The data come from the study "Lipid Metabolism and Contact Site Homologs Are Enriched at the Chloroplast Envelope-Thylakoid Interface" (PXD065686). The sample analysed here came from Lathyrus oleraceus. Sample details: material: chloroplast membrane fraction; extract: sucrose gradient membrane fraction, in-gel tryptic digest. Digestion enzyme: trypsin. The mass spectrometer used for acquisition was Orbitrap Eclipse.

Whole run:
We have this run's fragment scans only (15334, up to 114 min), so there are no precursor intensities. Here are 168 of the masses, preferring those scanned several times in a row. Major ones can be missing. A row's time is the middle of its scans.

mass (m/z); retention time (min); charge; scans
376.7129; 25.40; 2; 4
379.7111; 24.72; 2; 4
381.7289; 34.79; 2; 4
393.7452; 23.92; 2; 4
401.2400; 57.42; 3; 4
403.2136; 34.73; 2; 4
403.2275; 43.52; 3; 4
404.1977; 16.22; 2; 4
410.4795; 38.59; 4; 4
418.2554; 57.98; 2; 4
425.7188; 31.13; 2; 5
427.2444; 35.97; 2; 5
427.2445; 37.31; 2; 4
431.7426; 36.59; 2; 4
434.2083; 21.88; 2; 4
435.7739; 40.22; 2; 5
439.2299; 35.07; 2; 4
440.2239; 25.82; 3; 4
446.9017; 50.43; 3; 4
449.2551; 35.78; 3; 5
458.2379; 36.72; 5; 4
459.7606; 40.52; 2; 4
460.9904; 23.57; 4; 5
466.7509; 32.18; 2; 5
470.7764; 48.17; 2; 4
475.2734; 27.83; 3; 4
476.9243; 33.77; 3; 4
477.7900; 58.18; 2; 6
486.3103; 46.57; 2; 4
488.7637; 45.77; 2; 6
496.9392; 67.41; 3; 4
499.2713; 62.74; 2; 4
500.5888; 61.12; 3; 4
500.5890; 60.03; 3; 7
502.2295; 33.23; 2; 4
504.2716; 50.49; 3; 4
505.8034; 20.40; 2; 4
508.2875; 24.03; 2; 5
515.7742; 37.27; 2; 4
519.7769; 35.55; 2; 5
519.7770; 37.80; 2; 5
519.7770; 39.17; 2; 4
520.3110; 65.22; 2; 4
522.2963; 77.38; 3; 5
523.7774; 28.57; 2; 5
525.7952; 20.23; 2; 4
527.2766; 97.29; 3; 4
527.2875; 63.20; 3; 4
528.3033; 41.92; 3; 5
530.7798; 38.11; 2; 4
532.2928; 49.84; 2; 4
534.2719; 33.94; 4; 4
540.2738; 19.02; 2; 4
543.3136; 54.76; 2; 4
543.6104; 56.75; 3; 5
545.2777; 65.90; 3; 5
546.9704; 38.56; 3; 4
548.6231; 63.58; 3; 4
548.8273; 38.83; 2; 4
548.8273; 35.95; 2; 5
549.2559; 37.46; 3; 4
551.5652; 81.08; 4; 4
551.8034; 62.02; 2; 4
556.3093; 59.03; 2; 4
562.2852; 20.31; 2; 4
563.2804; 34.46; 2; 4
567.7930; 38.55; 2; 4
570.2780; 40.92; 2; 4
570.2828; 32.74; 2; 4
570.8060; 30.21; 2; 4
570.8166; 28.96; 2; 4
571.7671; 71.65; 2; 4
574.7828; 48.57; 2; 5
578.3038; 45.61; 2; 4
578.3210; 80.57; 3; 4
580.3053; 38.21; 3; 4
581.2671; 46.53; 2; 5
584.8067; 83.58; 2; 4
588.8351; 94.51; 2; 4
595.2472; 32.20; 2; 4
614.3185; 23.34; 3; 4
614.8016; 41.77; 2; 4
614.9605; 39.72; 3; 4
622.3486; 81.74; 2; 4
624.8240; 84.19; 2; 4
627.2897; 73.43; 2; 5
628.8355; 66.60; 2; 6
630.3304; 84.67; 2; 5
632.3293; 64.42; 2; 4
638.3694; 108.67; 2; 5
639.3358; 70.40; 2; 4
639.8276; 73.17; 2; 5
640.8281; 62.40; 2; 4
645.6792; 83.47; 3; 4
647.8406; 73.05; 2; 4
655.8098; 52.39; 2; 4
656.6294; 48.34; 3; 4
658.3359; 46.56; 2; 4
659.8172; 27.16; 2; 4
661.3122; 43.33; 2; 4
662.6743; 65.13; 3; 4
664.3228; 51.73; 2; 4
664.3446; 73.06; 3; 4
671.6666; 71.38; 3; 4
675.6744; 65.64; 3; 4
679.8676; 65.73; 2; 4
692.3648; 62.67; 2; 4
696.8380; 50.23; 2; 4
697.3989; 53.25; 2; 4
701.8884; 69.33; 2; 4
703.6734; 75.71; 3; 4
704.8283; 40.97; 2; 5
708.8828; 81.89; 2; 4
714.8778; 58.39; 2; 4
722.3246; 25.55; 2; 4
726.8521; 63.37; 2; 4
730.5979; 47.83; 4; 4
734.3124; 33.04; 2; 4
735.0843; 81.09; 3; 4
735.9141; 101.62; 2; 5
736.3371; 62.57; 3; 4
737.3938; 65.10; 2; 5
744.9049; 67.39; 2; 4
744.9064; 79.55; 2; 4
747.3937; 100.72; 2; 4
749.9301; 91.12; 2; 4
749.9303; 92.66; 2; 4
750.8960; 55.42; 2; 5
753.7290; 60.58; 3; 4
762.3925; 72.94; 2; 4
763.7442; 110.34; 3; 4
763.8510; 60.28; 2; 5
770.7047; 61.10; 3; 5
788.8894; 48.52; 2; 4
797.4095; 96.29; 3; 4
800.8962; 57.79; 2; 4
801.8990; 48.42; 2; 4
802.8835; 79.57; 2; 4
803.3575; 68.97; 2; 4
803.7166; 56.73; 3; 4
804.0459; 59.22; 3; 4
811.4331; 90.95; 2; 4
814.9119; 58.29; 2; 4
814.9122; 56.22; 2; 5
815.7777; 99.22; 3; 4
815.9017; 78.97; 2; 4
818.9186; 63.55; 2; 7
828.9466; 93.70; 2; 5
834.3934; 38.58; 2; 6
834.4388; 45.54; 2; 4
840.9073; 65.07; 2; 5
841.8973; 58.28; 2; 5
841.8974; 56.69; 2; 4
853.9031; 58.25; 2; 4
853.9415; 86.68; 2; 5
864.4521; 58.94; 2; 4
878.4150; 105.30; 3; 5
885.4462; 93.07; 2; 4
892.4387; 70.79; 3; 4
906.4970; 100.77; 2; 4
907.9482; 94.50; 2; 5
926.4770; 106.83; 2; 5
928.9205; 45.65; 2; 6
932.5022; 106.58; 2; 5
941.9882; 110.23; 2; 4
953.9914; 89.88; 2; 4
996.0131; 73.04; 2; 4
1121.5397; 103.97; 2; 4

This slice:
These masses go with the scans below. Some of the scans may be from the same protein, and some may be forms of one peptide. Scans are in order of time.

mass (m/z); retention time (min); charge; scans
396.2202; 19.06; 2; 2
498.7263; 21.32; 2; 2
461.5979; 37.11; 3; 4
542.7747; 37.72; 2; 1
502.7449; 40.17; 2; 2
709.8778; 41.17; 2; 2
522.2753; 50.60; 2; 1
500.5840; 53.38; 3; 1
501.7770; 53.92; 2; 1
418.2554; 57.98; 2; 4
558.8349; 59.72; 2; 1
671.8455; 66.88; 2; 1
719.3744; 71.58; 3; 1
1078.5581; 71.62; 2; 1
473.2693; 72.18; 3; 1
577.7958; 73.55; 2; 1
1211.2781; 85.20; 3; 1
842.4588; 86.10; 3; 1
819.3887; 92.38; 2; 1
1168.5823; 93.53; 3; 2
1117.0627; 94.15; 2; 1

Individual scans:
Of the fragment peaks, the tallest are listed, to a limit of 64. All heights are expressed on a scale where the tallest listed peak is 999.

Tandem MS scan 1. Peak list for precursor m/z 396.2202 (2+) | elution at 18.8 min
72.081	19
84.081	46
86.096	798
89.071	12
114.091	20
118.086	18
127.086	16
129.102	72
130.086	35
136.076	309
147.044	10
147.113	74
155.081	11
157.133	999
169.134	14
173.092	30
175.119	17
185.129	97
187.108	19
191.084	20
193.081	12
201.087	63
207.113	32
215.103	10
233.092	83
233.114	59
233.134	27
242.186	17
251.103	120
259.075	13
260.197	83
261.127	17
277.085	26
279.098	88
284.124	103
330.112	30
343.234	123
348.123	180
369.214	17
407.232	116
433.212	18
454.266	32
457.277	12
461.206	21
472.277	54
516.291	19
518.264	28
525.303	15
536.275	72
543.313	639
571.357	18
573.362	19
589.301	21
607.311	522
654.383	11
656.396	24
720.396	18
Likeliest peptide: AIAEM(+15.99)LK (prob. 0.99)
Source protein: Protein NLRC3 (KIW84_023345, A0A9D4YDX6)
Assigned peaks:
y1	147.113
y2	260.197
y3	407.232
y4	536.275
y5	607.311
y6	720.396
b2	185.129
y1-18	129.102
y1-17	130.086
y2-18	242.186
y3-64	343.234
y4-64	472.277
y4-18	518.264
y5-64	543.313
y5-18	589.301
y6-64	656.396
a2	157.133
int. AE-28	173.092
int. AE	201.087
int. M(+15.99)L-28	233.134
int. EM(+15.99)-18	259.075
int. M(+15.99)L	261.127
int. EM(+15.99)	277.085
int. AEM(+15.99)-18	330.112
int. AEM(+15.99)	348.123
int. IAEM(+15.99)	461.206
imm. K-17	84.081
imm. L/I	86.096

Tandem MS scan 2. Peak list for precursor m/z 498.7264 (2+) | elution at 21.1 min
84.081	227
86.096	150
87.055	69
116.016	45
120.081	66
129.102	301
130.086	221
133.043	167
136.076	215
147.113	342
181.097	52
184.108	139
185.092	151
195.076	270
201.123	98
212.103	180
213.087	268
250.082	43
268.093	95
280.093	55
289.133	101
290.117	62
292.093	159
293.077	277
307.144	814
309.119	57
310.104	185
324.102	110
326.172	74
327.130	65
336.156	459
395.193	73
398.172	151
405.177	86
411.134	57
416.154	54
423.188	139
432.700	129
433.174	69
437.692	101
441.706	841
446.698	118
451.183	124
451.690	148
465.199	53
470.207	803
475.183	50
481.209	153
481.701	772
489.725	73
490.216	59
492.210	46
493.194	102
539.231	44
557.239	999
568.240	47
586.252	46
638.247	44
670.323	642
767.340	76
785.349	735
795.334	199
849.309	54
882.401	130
Likeliest peptide: NPDLSYC(+57.02)K (prob. 0.99)
Source protein: Protein TIC 62, chloroplastic (TIC62, Q8SKU2)
Assigned peaks:
y1	147.113
y2	307.144
y3	470.207
y4	557.239
y5	670.323
y6	785.349
y7	882.401
y7^2	441.706
b2	212.103
b3	327.130
y1-18	129.102
y1-17	130.086
y2-18	289.133
y2-17	290.117
y4-18	539.231
y6-18	767.340
y7-18^2	432.700
b2-17	195.076
b3-18	309.119
b3-17	310.104
b4-17	423.188
a1	87.055
a2	184.108
parent-18^2	489.725
parent-17^2	490.216
int. PD-28	185.092
int. LS	201.123
int. PD	213.087
int. YC(+57.02)	324.102
int. PDL	326.172
int. SYC(+57.02)	411.134
imm. K-17	84.081
imm. L/I	86.096
imm. C(cam)	133.043
imm. Y	136.076

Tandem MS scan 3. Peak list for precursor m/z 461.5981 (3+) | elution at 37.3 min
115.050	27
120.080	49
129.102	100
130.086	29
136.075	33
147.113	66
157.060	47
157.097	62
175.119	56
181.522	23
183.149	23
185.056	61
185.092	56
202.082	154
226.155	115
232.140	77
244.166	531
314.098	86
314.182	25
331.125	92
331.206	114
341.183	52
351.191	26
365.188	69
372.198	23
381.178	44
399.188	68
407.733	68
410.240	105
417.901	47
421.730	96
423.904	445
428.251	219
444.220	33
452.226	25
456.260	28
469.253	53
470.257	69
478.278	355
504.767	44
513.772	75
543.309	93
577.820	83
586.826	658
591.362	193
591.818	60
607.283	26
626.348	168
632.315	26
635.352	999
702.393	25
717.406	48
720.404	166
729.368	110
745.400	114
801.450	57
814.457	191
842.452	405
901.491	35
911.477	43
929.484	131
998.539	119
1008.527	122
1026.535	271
Likeliest peptide: IPSQRPYIPSPK (prob. 0.99)
Source protein: Protein TIC 62, chloroplastic (TIC62, Q8SKU2)
Assigned peaks:
y1	147.113
y2	244.166
y4	428.251
y7	801.450
y9^2	543.309
y10^2	586.826
y11^2	635.352
y11^3	423.904
b7	842.452
b7^2	421.730
y1-18	129.102
y1-17	130.086
y2-18	226.155
y3-18^2	157.097
y4-18	410.240
y10-18^2	577.820
y11-18^2	626.348
a2	183.149
a7	814.457
int. PS	185.092
int. SQR	372.198
int. PSQR	469.253
int. PSQRPY	729.368
imm. Y	136.075
Another precursor seems to contribute: SNELFVGR (2+, m/z 461.24): y1 175.119, b2 202.082, y2 232.140, b3 331.125, y4 478.278, y5 591.362, y6 720.404

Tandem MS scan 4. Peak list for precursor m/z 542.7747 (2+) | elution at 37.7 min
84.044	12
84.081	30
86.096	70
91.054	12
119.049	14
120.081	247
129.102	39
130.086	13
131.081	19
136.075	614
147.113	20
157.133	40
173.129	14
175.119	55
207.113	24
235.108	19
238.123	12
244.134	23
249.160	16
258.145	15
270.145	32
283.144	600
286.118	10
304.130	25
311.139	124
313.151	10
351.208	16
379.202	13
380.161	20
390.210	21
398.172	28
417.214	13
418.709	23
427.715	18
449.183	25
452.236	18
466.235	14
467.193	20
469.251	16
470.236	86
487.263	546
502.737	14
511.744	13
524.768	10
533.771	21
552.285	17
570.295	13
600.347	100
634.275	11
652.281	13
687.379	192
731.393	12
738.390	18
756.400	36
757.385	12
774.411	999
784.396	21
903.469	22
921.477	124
Likeliest peptide: YFSSLPSQR (prob. 0.99)
Source protein: AB hydrolase-1 domain-containing protein (KIW84_063530, A0A9D4WA28)
Assigned peaks:
y1	175.119
y3	390.210
y4	487.263
y4^2	244.134
y5	600.347
y6	687.379
y7	774.411
y8	921.477
b2	311.139
b3	398.172
y4-18	469.251
y4-17	470.236
y7-18	756.400
y7-17	757.385
y8-18	903.469
y8-18^2	452.236
b3-18	380.161
b4-18	467.193
a2	283.144
parent-18^2	533.771
int. FS-28	207.113
int. FS	235.108
int. PSQ	313.151
imm. Q-17	84.044
imm. L/I	86.096
imm. F	120.081
imm. Y	136.075

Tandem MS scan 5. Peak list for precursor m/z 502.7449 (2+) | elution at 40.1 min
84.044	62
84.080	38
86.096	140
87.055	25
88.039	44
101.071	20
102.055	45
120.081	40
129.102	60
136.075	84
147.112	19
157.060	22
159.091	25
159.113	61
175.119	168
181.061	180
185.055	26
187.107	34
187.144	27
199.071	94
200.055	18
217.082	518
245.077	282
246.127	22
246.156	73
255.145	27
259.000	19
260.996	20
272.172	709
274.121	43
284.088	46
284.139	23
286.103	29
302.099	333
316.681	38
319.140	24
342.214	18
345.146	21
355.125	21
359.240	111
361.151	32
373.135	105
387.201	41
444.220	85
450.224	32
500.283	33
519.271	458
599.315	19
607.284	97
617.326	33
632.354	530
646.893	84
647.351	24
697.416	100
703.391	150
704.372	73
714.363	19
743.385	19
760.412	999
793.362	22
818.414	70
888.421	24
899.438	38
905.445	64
Likeliest peptide: DEGALC(+57.02)LAR (prob. 0.99)
Source protein: Protein NLRC3 (KIW84_023345, A0A9D4YDX6)
Assigned peaks:
y1	175.119
y2	246.156
y3	359.240
y4	519.271
y5	632.354
y5^2	316.681
y6	703.391
y7	760.412
b2	245.077
b3	302.099
b4	373.135
y3-17	342.214
y7-17	743.385
b3-18	284.088
b4-18	355.125
a1	88.039
a2	217.082
int. LC(+57.02)-28	246.127
int. LC(+57.02)	274.121
imm. E-18	84.044
imm. L/I	86.096
imm. E	102.055

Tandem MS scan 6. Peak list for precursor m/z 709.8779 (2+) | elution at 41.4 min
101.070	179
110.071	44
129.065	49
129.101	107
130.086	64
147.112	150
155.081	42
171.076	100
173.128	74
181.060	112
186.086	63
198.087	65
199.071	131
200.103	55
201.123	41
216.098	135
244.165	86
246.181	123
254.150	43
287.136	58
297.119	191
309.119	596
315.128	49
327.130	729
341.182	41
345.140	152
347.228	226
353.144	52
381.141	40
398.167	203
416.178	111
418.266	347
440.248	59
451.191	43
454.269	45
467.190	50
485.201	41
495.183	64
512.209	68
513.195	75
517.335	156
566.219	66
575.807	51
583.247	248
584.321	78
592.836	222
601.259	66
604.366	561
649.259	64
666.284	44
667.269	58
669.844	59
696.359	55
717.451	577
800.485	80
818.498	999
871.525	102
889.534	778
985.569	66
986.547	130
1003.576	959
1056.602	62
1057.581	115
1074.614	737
Likeliest peptide: ESQANATLSVATVK (prob. 0.99)
Source protein: Protein NLRC3 (KIW84_023345, A0A9D4YDX6)
Assigned peaks:
y1	147.112
y2	246.181
y3	347.228
y4	418.266
y5	517.335
y6	604.366
y7	717.451
y8	818.498
y9	889.534
y10	1003.576
y11	1074.614
b3	345.140
b4	416.178
b6	601.259
y1-18	129.101
y1-17	130.086
y8-18	800.485
y9-18	871.525
y10-18	985.569
y10-17	986.547
y11-18	1056.602
y11-17	1057.581
y12-18^2	592.836
b2-18	199.071
b3-18	327.130
b4-18	398.167
b5-18	512.209
b5-17	513.195
b6-18	583.247
int. LS-28	173.128
int. AN	186.086
int. SQ-18	198.087
int. QA	200.103
int. LS	201.123
int. SQ	216.098
int. SQA	287.136
imm. Q	101.070

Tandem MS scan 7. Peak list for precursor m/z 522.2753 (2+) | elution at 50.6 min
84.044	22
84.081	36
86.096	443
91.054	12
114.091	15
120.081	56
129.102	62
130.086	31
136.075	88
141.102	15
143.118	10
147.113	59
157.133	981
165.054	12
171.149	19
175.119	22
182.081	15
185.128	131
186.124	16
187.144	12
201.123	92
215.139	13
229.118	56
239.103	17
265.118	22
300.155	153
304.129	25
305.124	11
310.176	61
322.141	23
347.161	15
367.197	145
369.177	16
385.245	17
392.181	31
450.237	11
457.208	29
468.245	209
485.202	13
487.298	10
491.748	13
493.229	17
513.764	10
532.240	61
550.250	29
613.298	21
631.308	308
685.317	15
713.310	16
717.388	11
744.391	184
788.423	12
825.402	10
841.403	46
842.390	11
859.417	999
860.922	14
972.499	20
Likeliest peptide: AIDIYTGYK (prob. 0.99)
Source protein: Protein kinase domain-containing protein (KIW84_041996, A0A9D4XA35)
Assigned peaks:
y1	147.113
y2	310.176
y3	367.197
y4	468.245
y5	631.308
y6	744.391
y7	859.417
y8	972.499
b2	185.128
b3	300.155
y1-18	129.102
y1-17	130.086
y4-18	450.237
y5-18	613.298
y7-18	841.403
y7-17	842.390
a2	157.133
parent-17^2	513.764
int. ID-28	201.123
int. ID	229.118
int. YT	265.118
int. YTG-18	304.129
int. YTG	322.141
int. DIY	392.181
int. YTGY	485.202
int. DIYT	493.229
imm. K-17	84.081
imm. L/I	86.096
imm. Y	136.075

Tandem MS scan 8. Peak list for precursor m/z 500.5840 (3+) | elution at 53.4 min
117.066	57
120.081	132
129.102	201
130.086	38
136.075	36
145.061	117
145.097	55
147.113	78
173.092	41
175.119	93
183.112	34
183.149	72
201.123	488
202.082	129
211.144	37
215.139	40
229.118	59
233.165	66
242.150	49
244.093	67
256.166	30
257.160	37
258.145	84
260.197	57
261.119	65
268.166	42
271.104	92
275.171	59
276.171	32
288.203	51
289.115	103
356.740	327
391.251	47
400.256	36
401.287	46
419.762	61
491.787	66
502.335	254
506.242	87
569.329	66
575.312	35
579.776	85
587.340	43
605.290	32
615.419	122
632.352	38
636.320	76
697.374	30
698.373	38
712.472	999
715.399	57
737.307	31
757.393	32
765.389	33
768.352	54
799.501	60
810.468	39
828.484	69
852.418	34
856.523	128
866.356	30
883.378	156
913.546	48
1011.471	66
Likeliest peptide: DLLFKDYNTDQK (prob. 0.99)
Source protein: Mitochondrial porin (KIW84_011940, A0A9D5BGC6)
Assigned peaks:
y1	147.113
y2	275.171
y5	605.290
y6	768.352
y7	883.378
y8	1011.471
y8^2	506.242
y9^2	579.776
y10^2	636.320
b2	229.118
y1-18	129.102
y1-17	130.086
y2-18	257.160
y2-17	258.145
y7-17	866.356
a2	201.123
int. LLFK	502.335
imm. F	120.081
imm. Y	136.075

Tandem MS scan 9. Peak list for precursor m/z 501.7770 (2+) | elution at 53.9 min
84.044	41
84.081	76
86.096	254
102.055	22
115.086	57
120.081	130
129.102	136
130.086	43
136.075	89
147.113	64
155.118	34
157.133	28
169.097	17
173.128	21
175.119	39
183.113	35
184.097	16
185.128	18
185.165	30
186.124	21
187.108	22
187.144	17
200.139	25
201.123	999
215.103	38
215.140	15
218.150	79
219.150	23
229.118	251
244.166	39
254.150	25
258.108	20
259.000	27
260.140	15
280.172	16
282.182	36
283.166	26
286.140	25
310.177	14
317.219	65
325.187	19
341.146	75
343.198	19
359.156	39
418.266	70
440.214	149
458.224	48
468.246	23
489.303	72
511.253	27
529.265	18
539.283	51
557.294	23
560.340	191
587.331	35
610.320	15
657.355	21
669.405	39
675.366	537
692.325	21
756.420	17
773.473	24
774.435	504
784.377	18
Likeliest peptide: N(+0.98)LVDAATVAK (prob. 0.98)
Source protein: Protein TIC 62, chloroplastic (TIC62, Q8SKU2)
Assigned peaks:
y1	147.113
y2	218.150
y3	317.219
y4	418.266
y5	489.303
y6	560.340
y7	675.366
y8	774.435
b2	229.118
y1-18	129.102
y1-17	130.086
y2-18	200.139
y7-18	657.355
y8-18	756.420
b3-18	310.177
a2	201.123
int. VD-28	187.108
int. VD	215.103
int. DAA	258.108
int. VDA	286.140
int. AATV	343.198
int. DAAT	359.156
imm. K-17	84.081
imm. L/I	86.096

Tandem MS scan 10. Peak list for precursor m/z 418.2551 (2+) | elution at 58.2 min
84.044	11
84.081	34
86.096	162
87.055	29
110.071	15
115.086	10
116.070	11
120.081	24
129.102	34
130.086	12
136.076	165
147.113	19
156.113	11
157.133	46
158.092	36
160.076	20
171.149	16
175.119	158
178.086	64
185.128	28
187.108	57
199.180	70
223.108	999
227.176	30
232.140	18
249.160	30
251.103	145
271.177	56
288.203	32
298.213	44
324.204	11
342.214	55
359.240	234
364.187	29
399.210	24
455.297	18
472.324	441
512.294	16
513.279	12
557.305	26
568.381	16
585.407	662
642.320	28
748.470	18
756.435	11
Likeliest peptide: SYLIAIR (prob. 0.99)
Source protein: Photosystem I reaction center subunit III (KIW84_014646, A0A9D5BNZ7)
Assigned peaks:
y1	175.119
y2	288.203
y3	359.240
y4	472.324
y5	585.407
y6	748.470
b2	251.103
b3	364.187
y1-17	158.092
y2-17	271.177
y3-17	342.214
y4-17	455.297
y5-17	568.381
a2	223.108
int. IA-28	157.133
int. IA	185.128
int. LI-28	199.180
int. LI	227.176
int. LIA	298.213
imm. L/I	86.096
imm. Y	136.076

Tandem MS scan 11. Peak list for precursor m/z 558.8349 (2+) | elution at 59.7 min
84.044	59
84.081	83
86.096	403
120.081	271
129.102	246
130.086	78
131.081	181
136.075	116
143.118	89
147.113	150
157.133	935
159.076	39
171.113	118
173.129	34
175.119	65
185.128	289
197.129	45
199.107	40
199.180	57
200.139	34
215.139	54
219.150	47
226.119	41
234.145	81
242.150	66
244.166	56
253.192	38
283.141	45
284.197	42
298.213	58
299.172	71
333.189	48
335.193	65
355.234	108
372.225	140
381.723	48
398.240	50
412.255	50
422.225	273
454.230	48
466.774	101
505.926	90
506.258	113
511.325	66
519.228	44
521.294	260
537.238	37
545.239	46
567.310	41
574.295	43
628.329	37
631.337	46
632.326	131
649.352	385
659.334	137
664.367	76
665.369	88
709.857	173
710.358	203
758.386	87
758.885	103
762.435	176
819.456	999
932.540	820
Likeliest peptide: AILGIQVSTSK (prob. 0.99)
Source protein: DNA-directed RNA polymerase subunit beta (rpoB, D5MAK7)
Assigned peaks:
y1	147.113
y2	234.145
y3	335.193
y4	422.225
y5	521.294
y6	649.352
y7	762.435
y7^2	381.723
y8	819.456
y9	932.540
y9^2	466.774
b2	185.128
b3	298.213
b4	355.234
y1-18	129.102
y1-17	130.086
y6-18	631.337
y6-17	632.326
a2	157.133
int. LG-28	143.118
int. LG	171.113
int. IQ	242.150
int. ILG	284.197
int. GIQ	299.172
int. GIQV	398.240
int. LGIQ	412.255
imm. Q-17	84.044
imm. K-17	84.081
imm. L/I	86.096

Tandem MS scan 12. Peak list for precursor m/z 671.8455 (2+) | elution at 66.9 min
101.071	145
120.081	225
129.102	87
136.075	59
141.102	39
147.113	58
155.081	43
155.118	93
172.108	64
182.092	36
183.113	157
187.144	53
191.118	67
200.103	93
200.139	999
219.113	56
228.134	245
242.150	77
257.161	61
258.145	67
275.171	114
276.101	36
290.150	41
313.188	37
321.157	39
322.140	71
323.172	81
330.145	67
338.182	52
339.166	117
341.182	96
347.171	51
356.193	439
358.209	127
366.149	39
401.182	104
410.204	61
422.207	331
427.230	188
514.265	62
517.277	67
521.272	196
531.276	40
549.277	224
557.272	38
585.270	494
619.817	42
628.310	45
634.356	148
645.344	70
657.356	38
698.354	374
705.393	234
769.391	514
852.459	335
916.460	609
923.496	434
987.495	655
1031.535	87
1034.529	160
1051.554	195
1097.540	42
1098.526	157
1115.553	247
Likeliest peptide: NLQAFALYM(+15.99)QK (prob. 0.99)
Source protein: Protein kinase domain-containing protein (KIW84_041996, A0A9D4XA35)
Assigned peaks:
y1	147.113
y2	275.171
y3	422.207
y4	585.270
y5	698.354
y6	769.391
y7	916.460
y8	987.495
y9	1115.553
b2	228.134
b3	356.193
b4	427.230
y1-18	129.102
y2-18	257.161
y2-17	258.145
y3-64	358.209
y4-64	521.272
y5-64	634.356
y6-64	705.393
y7-64	852.459
y8-64	923.496
y9-64	1051.554
y9-17	1098.526
b3-18	338.182
b3-17	339.166
b4-17	410.204
b5-17	557.272
b6-17	628.310
a2	200.139
int. QA-28	172.108
int. AF-28	191.118
int. QA	200.103
int. AF	219.113
int. LQ	242.150
int. M(+15.99)Q	276.101
int. AFA	290.150
int. LQA	313.188
int. QAF	347.171
imm. Q	101.071
imm. F	120.081
imm. Y	136.075

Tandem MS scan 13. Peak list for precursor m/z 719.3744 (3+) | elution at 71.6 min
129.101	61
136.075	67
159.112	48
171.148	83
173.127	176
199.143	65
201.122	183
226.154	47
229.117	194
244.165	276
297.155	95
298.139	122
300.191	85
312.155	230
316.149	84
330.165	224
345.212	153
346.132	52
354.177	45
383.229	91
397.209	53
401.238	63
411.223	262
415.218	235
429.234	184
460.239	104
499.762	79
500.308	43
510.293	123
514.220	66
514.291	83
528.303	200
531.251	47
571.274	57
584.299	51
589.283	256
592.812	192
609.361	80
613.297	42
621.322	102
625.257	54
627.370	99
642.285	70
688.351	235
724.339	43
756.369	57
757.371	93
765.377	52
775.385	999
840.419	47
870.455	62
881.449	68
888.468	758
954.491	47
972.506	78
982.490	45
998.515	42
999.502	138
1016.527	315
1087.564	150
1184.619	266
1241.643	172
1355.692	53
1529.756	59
Likeliest peptide: IDTVVVSSNGPAQLSVEDTPK (prob. 0.99)
Source protein: a variant or close relative of Protein TIC 62, chloroplastic (TIC62, Q8SKU2)
Assigned peaks:
y2	244.165
y3	345.212
y4	460.239
y5	589.283
y6	688.351
y7	775.385
y8	888.468
y9	1016.527
y10	1087.564
y11	1184.619
y11^2	592.812
y12	1241.643
y12^2	621.322
y13	1355.692
y15	1529.756
y15^2	765.377
b2	229.117
b3	330.165
b4	429.234
b5	528.303
b6	627.370
b10	972.506
y1-18	129.101
y2-18	226.154
y5-18	571.274
y7-18	757.371
y8-18	870.455
y9-18	998.515
y9-17	999.502
y9-18^2	499.762
y11-17^2	584.299
y15-18^2	756.369
b3-18	312.155
b4-18	411.223
b5-18	510.293
b6-18	609.361
b10-18	954.491
a2	201.122
a4	401.238
a5	500.308
int. VV-28	171.148
int. VV	199.143
int. PAQ	297.155
int. DTV-18	298.139
int. TVV	300.191
int. DTV	316.149
int. GPAQ	354.177
int. DTVV	415.218

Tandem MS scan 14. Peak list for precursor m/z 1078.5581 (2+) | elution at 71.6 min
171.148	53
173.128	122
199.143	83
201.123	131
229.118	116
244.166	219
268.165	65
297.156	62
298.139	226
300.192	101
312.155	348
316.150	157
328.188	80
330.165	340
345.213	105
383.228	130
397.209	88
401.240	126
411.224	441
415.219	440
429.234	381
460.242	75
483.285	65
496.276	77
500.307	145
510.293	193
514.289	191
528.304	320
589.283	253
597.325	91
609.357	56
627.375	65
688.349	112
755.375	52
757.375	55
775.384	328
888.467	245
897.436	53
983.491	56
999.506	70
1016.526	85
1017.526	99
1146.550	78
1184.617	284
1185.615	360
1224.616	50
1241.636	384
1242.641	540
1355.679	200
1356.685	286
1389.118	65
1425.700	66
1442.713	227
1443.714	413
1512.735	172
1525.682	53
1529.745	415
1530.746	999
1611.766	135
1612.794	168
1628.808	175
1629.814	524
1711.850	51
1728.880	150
Same neutral mass as scan 13, at another charge and at about the same time. The peaks in common include scan 13's y6, y7, y8, y9, y11, y12, y13 and y15.
Likeliest peptide: IDTVVVSSNGPAQLSVEDTPK (prob. 0.99)
Source protein: a variant or close relative of Protein TIC 62, chloroplastic (TIC62, Q8SKU2)
Assigned peaks:
y2	244.166
y3	345.213
y4	460.242
y5	589.283
y6	688.349
y7	775.384
y8	888.467
y9	1016.526
y11	1184.617
y12	1241.636
y13	1355.679
y14	1442.713
y15	1529.745
y16	1628.808
b2	229.118
b3	330.165
b4	429.234
b5	528.304
b6	627.375
y3-17	328.188
y7-18	757.375
y9-17	999.506
y12-17	1224.616
b3-18	312.155
b4-18	411.224
b5-18	510.293
b6-18	609.357
a2	201.123
a4	401.240
a5	500.307
int. VV-28	171.148
int. VV	199.143
int. PAQ	297.156
int. DTV-18	298.139
int. TVV	300.192
int. DTV	316.150
int. DTVV	415.219
y9 isotope	1017.526
y11 isotope	1185.615
y12 isotope	1242.641
y13 isotope	1356.685

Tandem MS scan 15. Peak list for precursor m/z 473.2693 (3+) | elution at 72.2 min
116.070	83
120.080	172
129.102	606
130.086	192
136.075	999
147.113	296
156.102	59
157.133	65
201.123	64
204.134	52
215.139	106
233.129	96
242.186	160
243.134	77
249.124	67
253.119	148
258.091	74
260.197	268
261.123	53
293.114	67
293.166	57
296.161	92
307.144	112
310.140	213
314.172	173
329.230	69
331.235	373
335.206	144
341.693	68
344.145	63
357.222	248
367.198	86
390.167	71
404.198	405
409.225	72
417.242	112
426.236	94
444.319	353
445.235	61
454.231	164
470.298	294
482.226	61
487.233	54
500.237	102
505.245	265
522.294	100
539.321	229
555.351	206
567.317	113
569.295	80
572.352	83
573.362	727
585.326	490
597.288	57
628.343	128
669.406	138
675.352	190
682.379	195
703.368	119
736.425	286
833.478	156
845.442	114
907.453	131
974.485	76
Likeliest peptide: IKLDDPYEIALK (prob. 0.99)
Source protein: J domain-containing protein (KIW84_076178, A0A9D4VXD5)
Assigned peaks:
y1	147.113
y2	260.197
y3	331.235
y4	444.319
y5	573.362
y6	736.425
y7	833.478
y7^2	417.242
b2	242.186
b4	470.298
b5	585.326
b5^2	293.166
b6	682.379
b6^2	341.693
b7	845.442
b8	974.485
y1-18	129.102
y1-17	130.086
y5-18	555.351
b5-18	567.317
int. EI-28	215.139
int. PY-28	233.129
int. EI	243.134
int. PY	261.123
int. YE	293.114
int. EIA-18	296.161
int. EIA	314.172
int. LDD	344.145
int. PYE	390.167
imm. Y	136.075

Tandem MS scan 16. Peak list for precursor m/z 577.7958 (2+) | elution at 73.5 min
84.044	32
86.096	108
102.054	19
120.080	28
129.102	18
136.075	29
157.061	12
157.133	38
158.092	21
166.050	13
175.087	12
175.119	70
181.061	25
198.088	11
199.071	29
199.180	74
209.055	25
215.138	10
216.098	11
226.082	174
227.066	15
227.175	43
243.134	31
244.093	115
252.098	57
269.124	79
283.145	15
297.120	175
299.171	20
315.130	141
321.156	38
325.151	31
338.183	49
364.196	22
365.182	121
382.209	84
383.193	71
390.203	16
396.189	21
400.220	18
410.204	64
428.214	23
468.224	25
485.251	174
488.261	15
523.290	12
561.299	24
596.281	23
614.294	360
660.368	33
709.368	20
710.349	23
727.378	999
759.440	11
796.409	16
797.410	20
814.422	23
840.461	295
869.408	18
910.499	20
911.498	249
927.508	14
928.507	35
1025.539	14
Likeliest peptide: ENAILEFYR (prob. 0.99)
Source protein: DNA-directed RNA polymerase subunit beta (rpoB, D5MAK7)
Assigned peaks:
y1	175.119
y2	338.183
y3	485.251
y4	614.294
y5	727.378
y5^2	364.196
y6	840.461
y7	911.498
y8	1025.539
b2	244.093
b3	315.130
b4	428.214
y1-17	158.092
y2-17	321.156
y3-17	468.224
y4-18	596.281
y5-18	709.368
y5-17	710.349
b2-18	226.082
b2-17	227.066
b3-18	297.120
b4-18	410.204
b5-18	523.290
a1	102.054
a2	216.098
a4	400.220
int. IL-28	199.180
int. LE-28	215.138
int. IL	227.175
int. LE	243.134
int. NAI	299.171
int. LEF	390.203
imm. E-18	84.044
imm. L/I	86.096
imm. F	120.080
imm. Y	136.075

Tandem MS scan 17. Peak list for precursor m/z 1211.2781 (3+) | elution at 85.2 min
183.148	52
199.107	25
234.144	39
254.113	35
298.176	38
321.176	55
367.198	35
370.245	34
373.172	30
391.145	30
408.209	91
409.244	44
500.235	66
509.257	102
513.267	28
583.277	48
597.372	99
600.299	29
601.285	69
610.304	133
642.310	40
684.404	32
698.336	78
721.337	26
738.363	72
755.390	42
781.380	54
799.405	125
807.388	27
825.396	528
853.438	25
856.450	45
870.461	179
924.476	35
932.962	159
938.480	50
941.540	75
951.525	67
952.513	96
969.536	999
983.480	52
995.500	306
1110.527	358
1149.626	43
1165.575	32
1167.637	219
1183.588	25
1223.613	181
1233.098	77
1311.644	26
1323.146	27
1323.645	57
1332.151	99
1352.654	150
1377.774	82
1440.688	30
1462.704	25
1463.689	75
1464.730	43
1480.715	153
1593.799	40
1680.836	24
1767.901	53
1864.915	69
Likeliest peptide: KQINISDAVPTPISSDTPSSIQEIDGISQTTSSSK (prob. 0.99)
Source protein: Protein TIC 62, chloroplastic (TIC62, Q8SKU2)
Assigned peaks:
y2	234.144
y3	321.176
y4	408.209
y5	509.257
y6	610.304
y7	738.363
y8	825.396
y9	938.480
y10	995.500
y11	1110.527
y12	1223.613
y13	1352.654
y14	1480.715
y15	1593.799
y16	1680.836
y18	1864.915
y18^2	932.962
y19^2	983.480
y24^2	1233.098
y26^2	1332.151
b3	370.245
b5	597.372
b6	684.404
b8	870.461
b9	969.536
b11	1167.637
b13	1377.774
b17	1767.901
y7-17	721.337
y8-18	807.388
y14-18	1462.704
y14-17	1463.689
y26-18^2	1323.146
y26-17^2	1323.645
b8-17	853.438
b9-18	951.525
b9-17	952.513
b11-18	1149.626
b18-17^2	924.476
a9	941.540
int. PT	199.107
int. VPT	298.176
int. SDAV	373.172
int. SSDT	391.145
int. PTPI	409.244
int. PISSD	500.235
int. PSSIQ	513.267
int. PISSDT	601.285
int. PSSIQE	642.310

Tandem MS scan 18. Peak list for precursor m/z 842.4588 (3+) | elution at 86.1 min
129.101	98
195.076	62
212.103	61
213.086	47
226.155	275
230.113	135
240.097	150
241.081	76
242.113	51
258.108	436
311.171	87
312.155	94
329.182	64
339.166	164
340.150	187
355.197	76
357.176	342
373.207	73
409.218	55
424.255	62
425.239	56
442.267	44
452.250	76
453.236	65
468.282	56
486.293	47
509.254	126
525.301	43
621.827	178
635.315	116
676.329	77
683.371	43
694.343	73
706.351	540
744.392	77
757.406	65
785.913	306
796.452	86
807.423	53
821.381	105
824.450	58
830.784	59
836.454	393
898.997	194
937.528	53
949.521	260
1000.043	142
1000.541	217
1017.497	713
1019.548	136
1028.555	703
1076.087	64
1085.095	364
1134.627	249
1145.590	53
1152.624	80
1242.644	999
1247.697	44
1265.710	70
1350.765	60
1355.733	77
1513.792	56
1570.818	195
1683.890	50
Likeliest peptide: QEVLGTTIIGGTIPKPVDAPESFR (prob. 0.99)
Source protein: DNA-directed RNA polymerase subunit beta (rpoB, D5MAK7)
Assigned peaks:
y3	409.218
y5	635.315
y6	706.351
y7	821.381
y9	1017.497
y9^2	509.254
y10	1145.590
y11	1242.644
y11^2	621.827
y12	1355.733
y14	1513.792
y14^2	757.406
y15	1570.818
y15^2	785.913
y16	1683.890
y17^2	898.997
y18^2	949.521
y19^2	1000.043
y20^2	1028.555
y21^2	1085.095
y22^2	1134.627
b2	258.108
b3	357.176
y20-18^2	1019.548
y21-18^2	1076.087
b2-18	240.097
b2-17	241.081
b3-18	339.166
b3-17	340.150
b4-18	452.250
b4-17	453.236
b8-18	824.450
b9-18	937.528
b12-18	1152.624
b13-18	1265.710
a2	230.113
a3	329.182
parent-18^3	836.454
int. PK	226.155
int. PVD	312.155
int. LGTT	373.207
y19^2 isotope	1000.541

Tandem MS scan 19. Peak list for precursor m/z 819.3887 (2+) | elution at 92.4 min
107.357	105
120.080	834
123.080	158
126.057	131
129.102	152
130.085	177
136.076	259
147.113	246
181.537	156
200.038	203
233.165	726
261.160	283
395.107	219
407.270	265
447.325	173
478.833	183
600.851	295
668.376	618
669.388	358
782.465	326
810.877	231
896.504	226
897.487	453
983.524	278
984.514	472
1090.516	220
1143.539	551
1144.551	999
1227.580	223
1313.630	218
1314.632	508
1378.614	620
Likeliest peptide: IFSM(+15.99)C(+57.02)SDLGGFFLK (prob. 0.99)
Source protein: Protein kinase domain-containing protein (KIW84_041996, A0A9D4XA35)
Assigned peaks:
y1	147.113
y3	407.270
y6	668.376
y8	896.504
y9	983.524
y10	1143.539
b2	261.160
y1-18	129.102
y1-17	130.085
a2	233.165
parent-17^2	810.877
int. SM(+15.99)C(+57.02)	395.107
imm. F	120.080

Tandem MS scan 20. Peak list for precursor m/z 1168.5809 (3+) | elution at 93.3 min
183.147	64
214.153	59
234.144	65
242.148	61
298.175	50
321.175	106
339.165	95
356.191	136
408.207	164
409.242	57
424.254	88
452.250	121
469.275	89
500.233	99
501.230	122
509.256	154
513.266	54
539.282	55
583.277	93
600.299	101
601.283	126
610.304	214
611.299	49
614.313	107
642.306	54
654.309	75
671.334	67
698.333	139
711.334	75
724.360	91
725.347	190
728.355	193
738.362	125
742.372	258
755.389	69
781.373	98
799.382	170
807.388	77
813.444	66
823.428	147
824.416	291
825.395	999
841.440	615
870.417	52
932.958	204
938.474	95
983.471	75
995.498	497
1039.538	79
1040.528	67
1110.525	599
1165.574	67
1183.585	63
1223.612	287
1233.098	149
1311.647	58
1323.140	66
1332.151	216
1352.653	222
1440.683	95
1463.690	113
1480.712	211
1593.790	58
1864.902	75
Relative to scan 17, the neutral mass is about 128.09 Da lighter. The peaks in common include scan 17's y13, y14, y15, y18, y18^2, y19^2, y24^2 and y26^2. Shifted by that mass: that scan's b3 to 242.148 (b2 here), b5 to 469.275 (b4 here), b8 to 742.372 (b7 here), b9 to 841.440 (b8 here), b11 to 1039.538 (b10 here).
Likeliest peptide: QINISDAVPTPISSDTPSSIQEIDGISQTTSSSK (prob. 0.99)
Source protein: Protein TIC 62, chloroplastic (TIC62, Q8SKU2)
Assigned peaks:
y2	234.144
y3	321.175
y4	408.207
y5	509.256
y6	610.304
y7	738.362
y8	825.395
y9	938.474
y10	995.498
y11	1110.525
y12	1223.612
y13	1352.653
y14	1480.712
y15	1593.790
y18	1864.902
y18^2	932.958
y19^2	983.471
y24^2	1233.098
y26^2	1332.151
b2	242.148
b3	356.191
b4	469.275
b6	671.334
b7	742.372
b8	841.440
b10	1039.538
y8-18	807.388
y14-17	1463.690
y26-18^2	1323.140
b3-17	339.165
b4-17	452.250
b5-17	539.282
b6-17	654.309
b7-18	724.360
b7-17	725.347
b8-18	823.428
b8-17	824.416
a2	214.153
a8	813.444
int. VPT	298.175
int. PTPI	409.242
int. PISSD	500.233
int. PSSIQ	513.266
int. PISSDT	601.283
int. PSSIQE	642.306

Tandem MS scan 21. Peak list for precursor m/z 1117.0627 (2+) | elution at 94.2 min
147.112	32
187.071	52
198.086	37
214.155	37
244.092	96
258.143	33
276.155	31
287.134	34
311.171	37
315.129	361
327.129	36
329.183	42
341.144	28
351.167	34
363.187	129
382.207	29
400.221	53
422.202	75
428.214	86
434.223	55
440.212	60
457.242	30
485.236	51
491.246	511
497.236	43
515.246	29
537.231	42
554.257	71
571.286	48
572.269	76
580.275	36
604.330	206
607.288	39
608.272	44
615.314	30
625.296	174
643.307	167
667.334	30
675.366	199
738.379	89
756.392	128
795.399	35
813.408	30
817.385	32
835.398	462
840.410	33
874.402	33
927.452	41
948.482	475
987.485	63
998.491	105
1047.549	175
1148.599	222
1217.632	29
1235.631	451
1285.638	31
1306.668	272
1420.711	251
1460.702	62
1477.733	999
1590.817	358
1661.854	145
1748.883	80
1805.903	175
Likeliest peptide: ADQIGSALGNASTVIC(+57.02)AIGASEK (prob. 0.99)
Source protein: Protein TIC 62, chloroplastic (TIC62, Q8SKU2)
Assigned peaks:
y1	147.112
y2	276.155
y3	363.187
y4	434.223
y5	491.246
y6	604.330
y7	675.366
y8	835.398
y9	948.482
y10	1047.549
y11	1148.599
y12	1235.631
y13	1306.668
y14	1420.711
y15	1477.733
y16	1590.817
y17	1661.854
y18	1748.883
y19	1805.903
b2	187.071
b3	315.129
b4	428.214
b5	485.236
b6	572.269
b7	643.307
b8	756.392
b9	813.408
b10	927.452
b11	998.491
b14	1285.638
y2-18	258.143
y8-18	817.385
y15-17	1460.702
b6-18	554.257
b7-18	625.296
b8-18	738.379
b9-18	795.399
a3	287.134
a4	400.221
a5	457.242
int. DQ	244.092
int. IGSA	329.183

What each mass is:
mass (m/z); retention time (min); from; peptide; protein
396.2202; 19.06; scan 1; AIAEM(+15.99)LK; Protein NLRC3 (A0A9D4YDX6)
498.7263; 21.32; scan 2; NPDLSYC(+57.02)K; TIC62
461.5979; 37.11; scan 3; IPSQRPYIPSPK; TIC62
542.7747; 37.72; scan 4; YFSSLPSQR; AB hydrolase-1 domain-containing protein (A0A9D4WA28)
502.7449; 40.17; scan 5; DEGALC(+57.02)LAR; Protein NLRC3 (A0A9D4YDX6)
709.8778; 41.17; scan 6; ESQANATLSVATVK; Protein NLRC3 (A0A9D4YDX6)
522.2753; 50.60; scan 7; AIDIYTGYK; Protein kinase domain-containing protein (A0A9D4XA35)
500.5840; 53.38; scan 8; DLLFKDYNTDQK; Mitochondrial porin (A0A9D5BGC6)
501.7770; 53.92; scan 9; N(+0.98)LVDAATVAK; TIC62
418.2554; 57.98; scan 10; SYLIAIR; Photosystem I reaction center subunit III (A0A9D5BNZ7)
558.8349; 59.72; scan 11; AILGIQVSTSK; rpoB
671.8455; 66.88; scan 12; NLQAFALYM(+15.99)QK; Protein kinase domain-containing protein (A0A9D4XA35)
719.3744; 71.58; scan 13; IDTVVVSSNGPAQLSVEDTPK; a variant or close relative of TIC62
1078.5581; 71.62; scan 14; IDTVVVSSNGPAQLSVEDTPK; a variant or close relative of TIC62
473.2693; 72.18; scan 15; IKLDDPYEIALK; J domain-containing protein (A0A9D4VXD5)
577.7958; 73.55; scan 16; ENAILEFYR; rpoB
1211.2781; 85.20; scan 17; KQINISDAVPTPISSDTPSSIQEIDGISQTTSSSK; TIC62
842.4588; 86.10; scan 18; QEVLGTTIIGGTIPKPVDAPESFR; rpoB
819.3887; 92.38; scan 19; IFSM(+15.99)C(+57.02)SDLGGFFLK; Protein kinase domain-containing protein (A0A9D4XA35)
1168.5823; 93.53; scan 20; QINISDAVPTPISSDTPSSIQEIDGISQTTSSSK; TIC62
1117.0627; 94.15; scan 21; ADQIGSALGNASTVIC(+57.02)AIGASEK; TIC62

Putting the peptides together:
- Scans 1, 5 and 6: 3 peptides of Protein NLRC3 (KIW84_023345, A0A9D4YDX6). These scans cover residues 79-92, 277-283 and 525-533 of its 609 residues.
- Scans 2, 3, 9, 13, 14, 17, 20 and 21: 7 peptides of Protein TIC 62, chloroplastic (TIC62, Q8SKU2) or of its close relatives.
- Scans 7, 12 and 19: 3 peptides of Protein kinase domain-containing protein (KIW84_041996, A0A9D4XA35). These scans cover residues 34-42, 72-85 and 182-192 of its 484 residues.
- Scans 11, 16 and 18: 3 peptides of DNA-directed RNA polymerase subunit beta (rpoB, D5MAK7). These scans cover residues 220-228, 761-771 and 1017-1040 of its 1070 residues.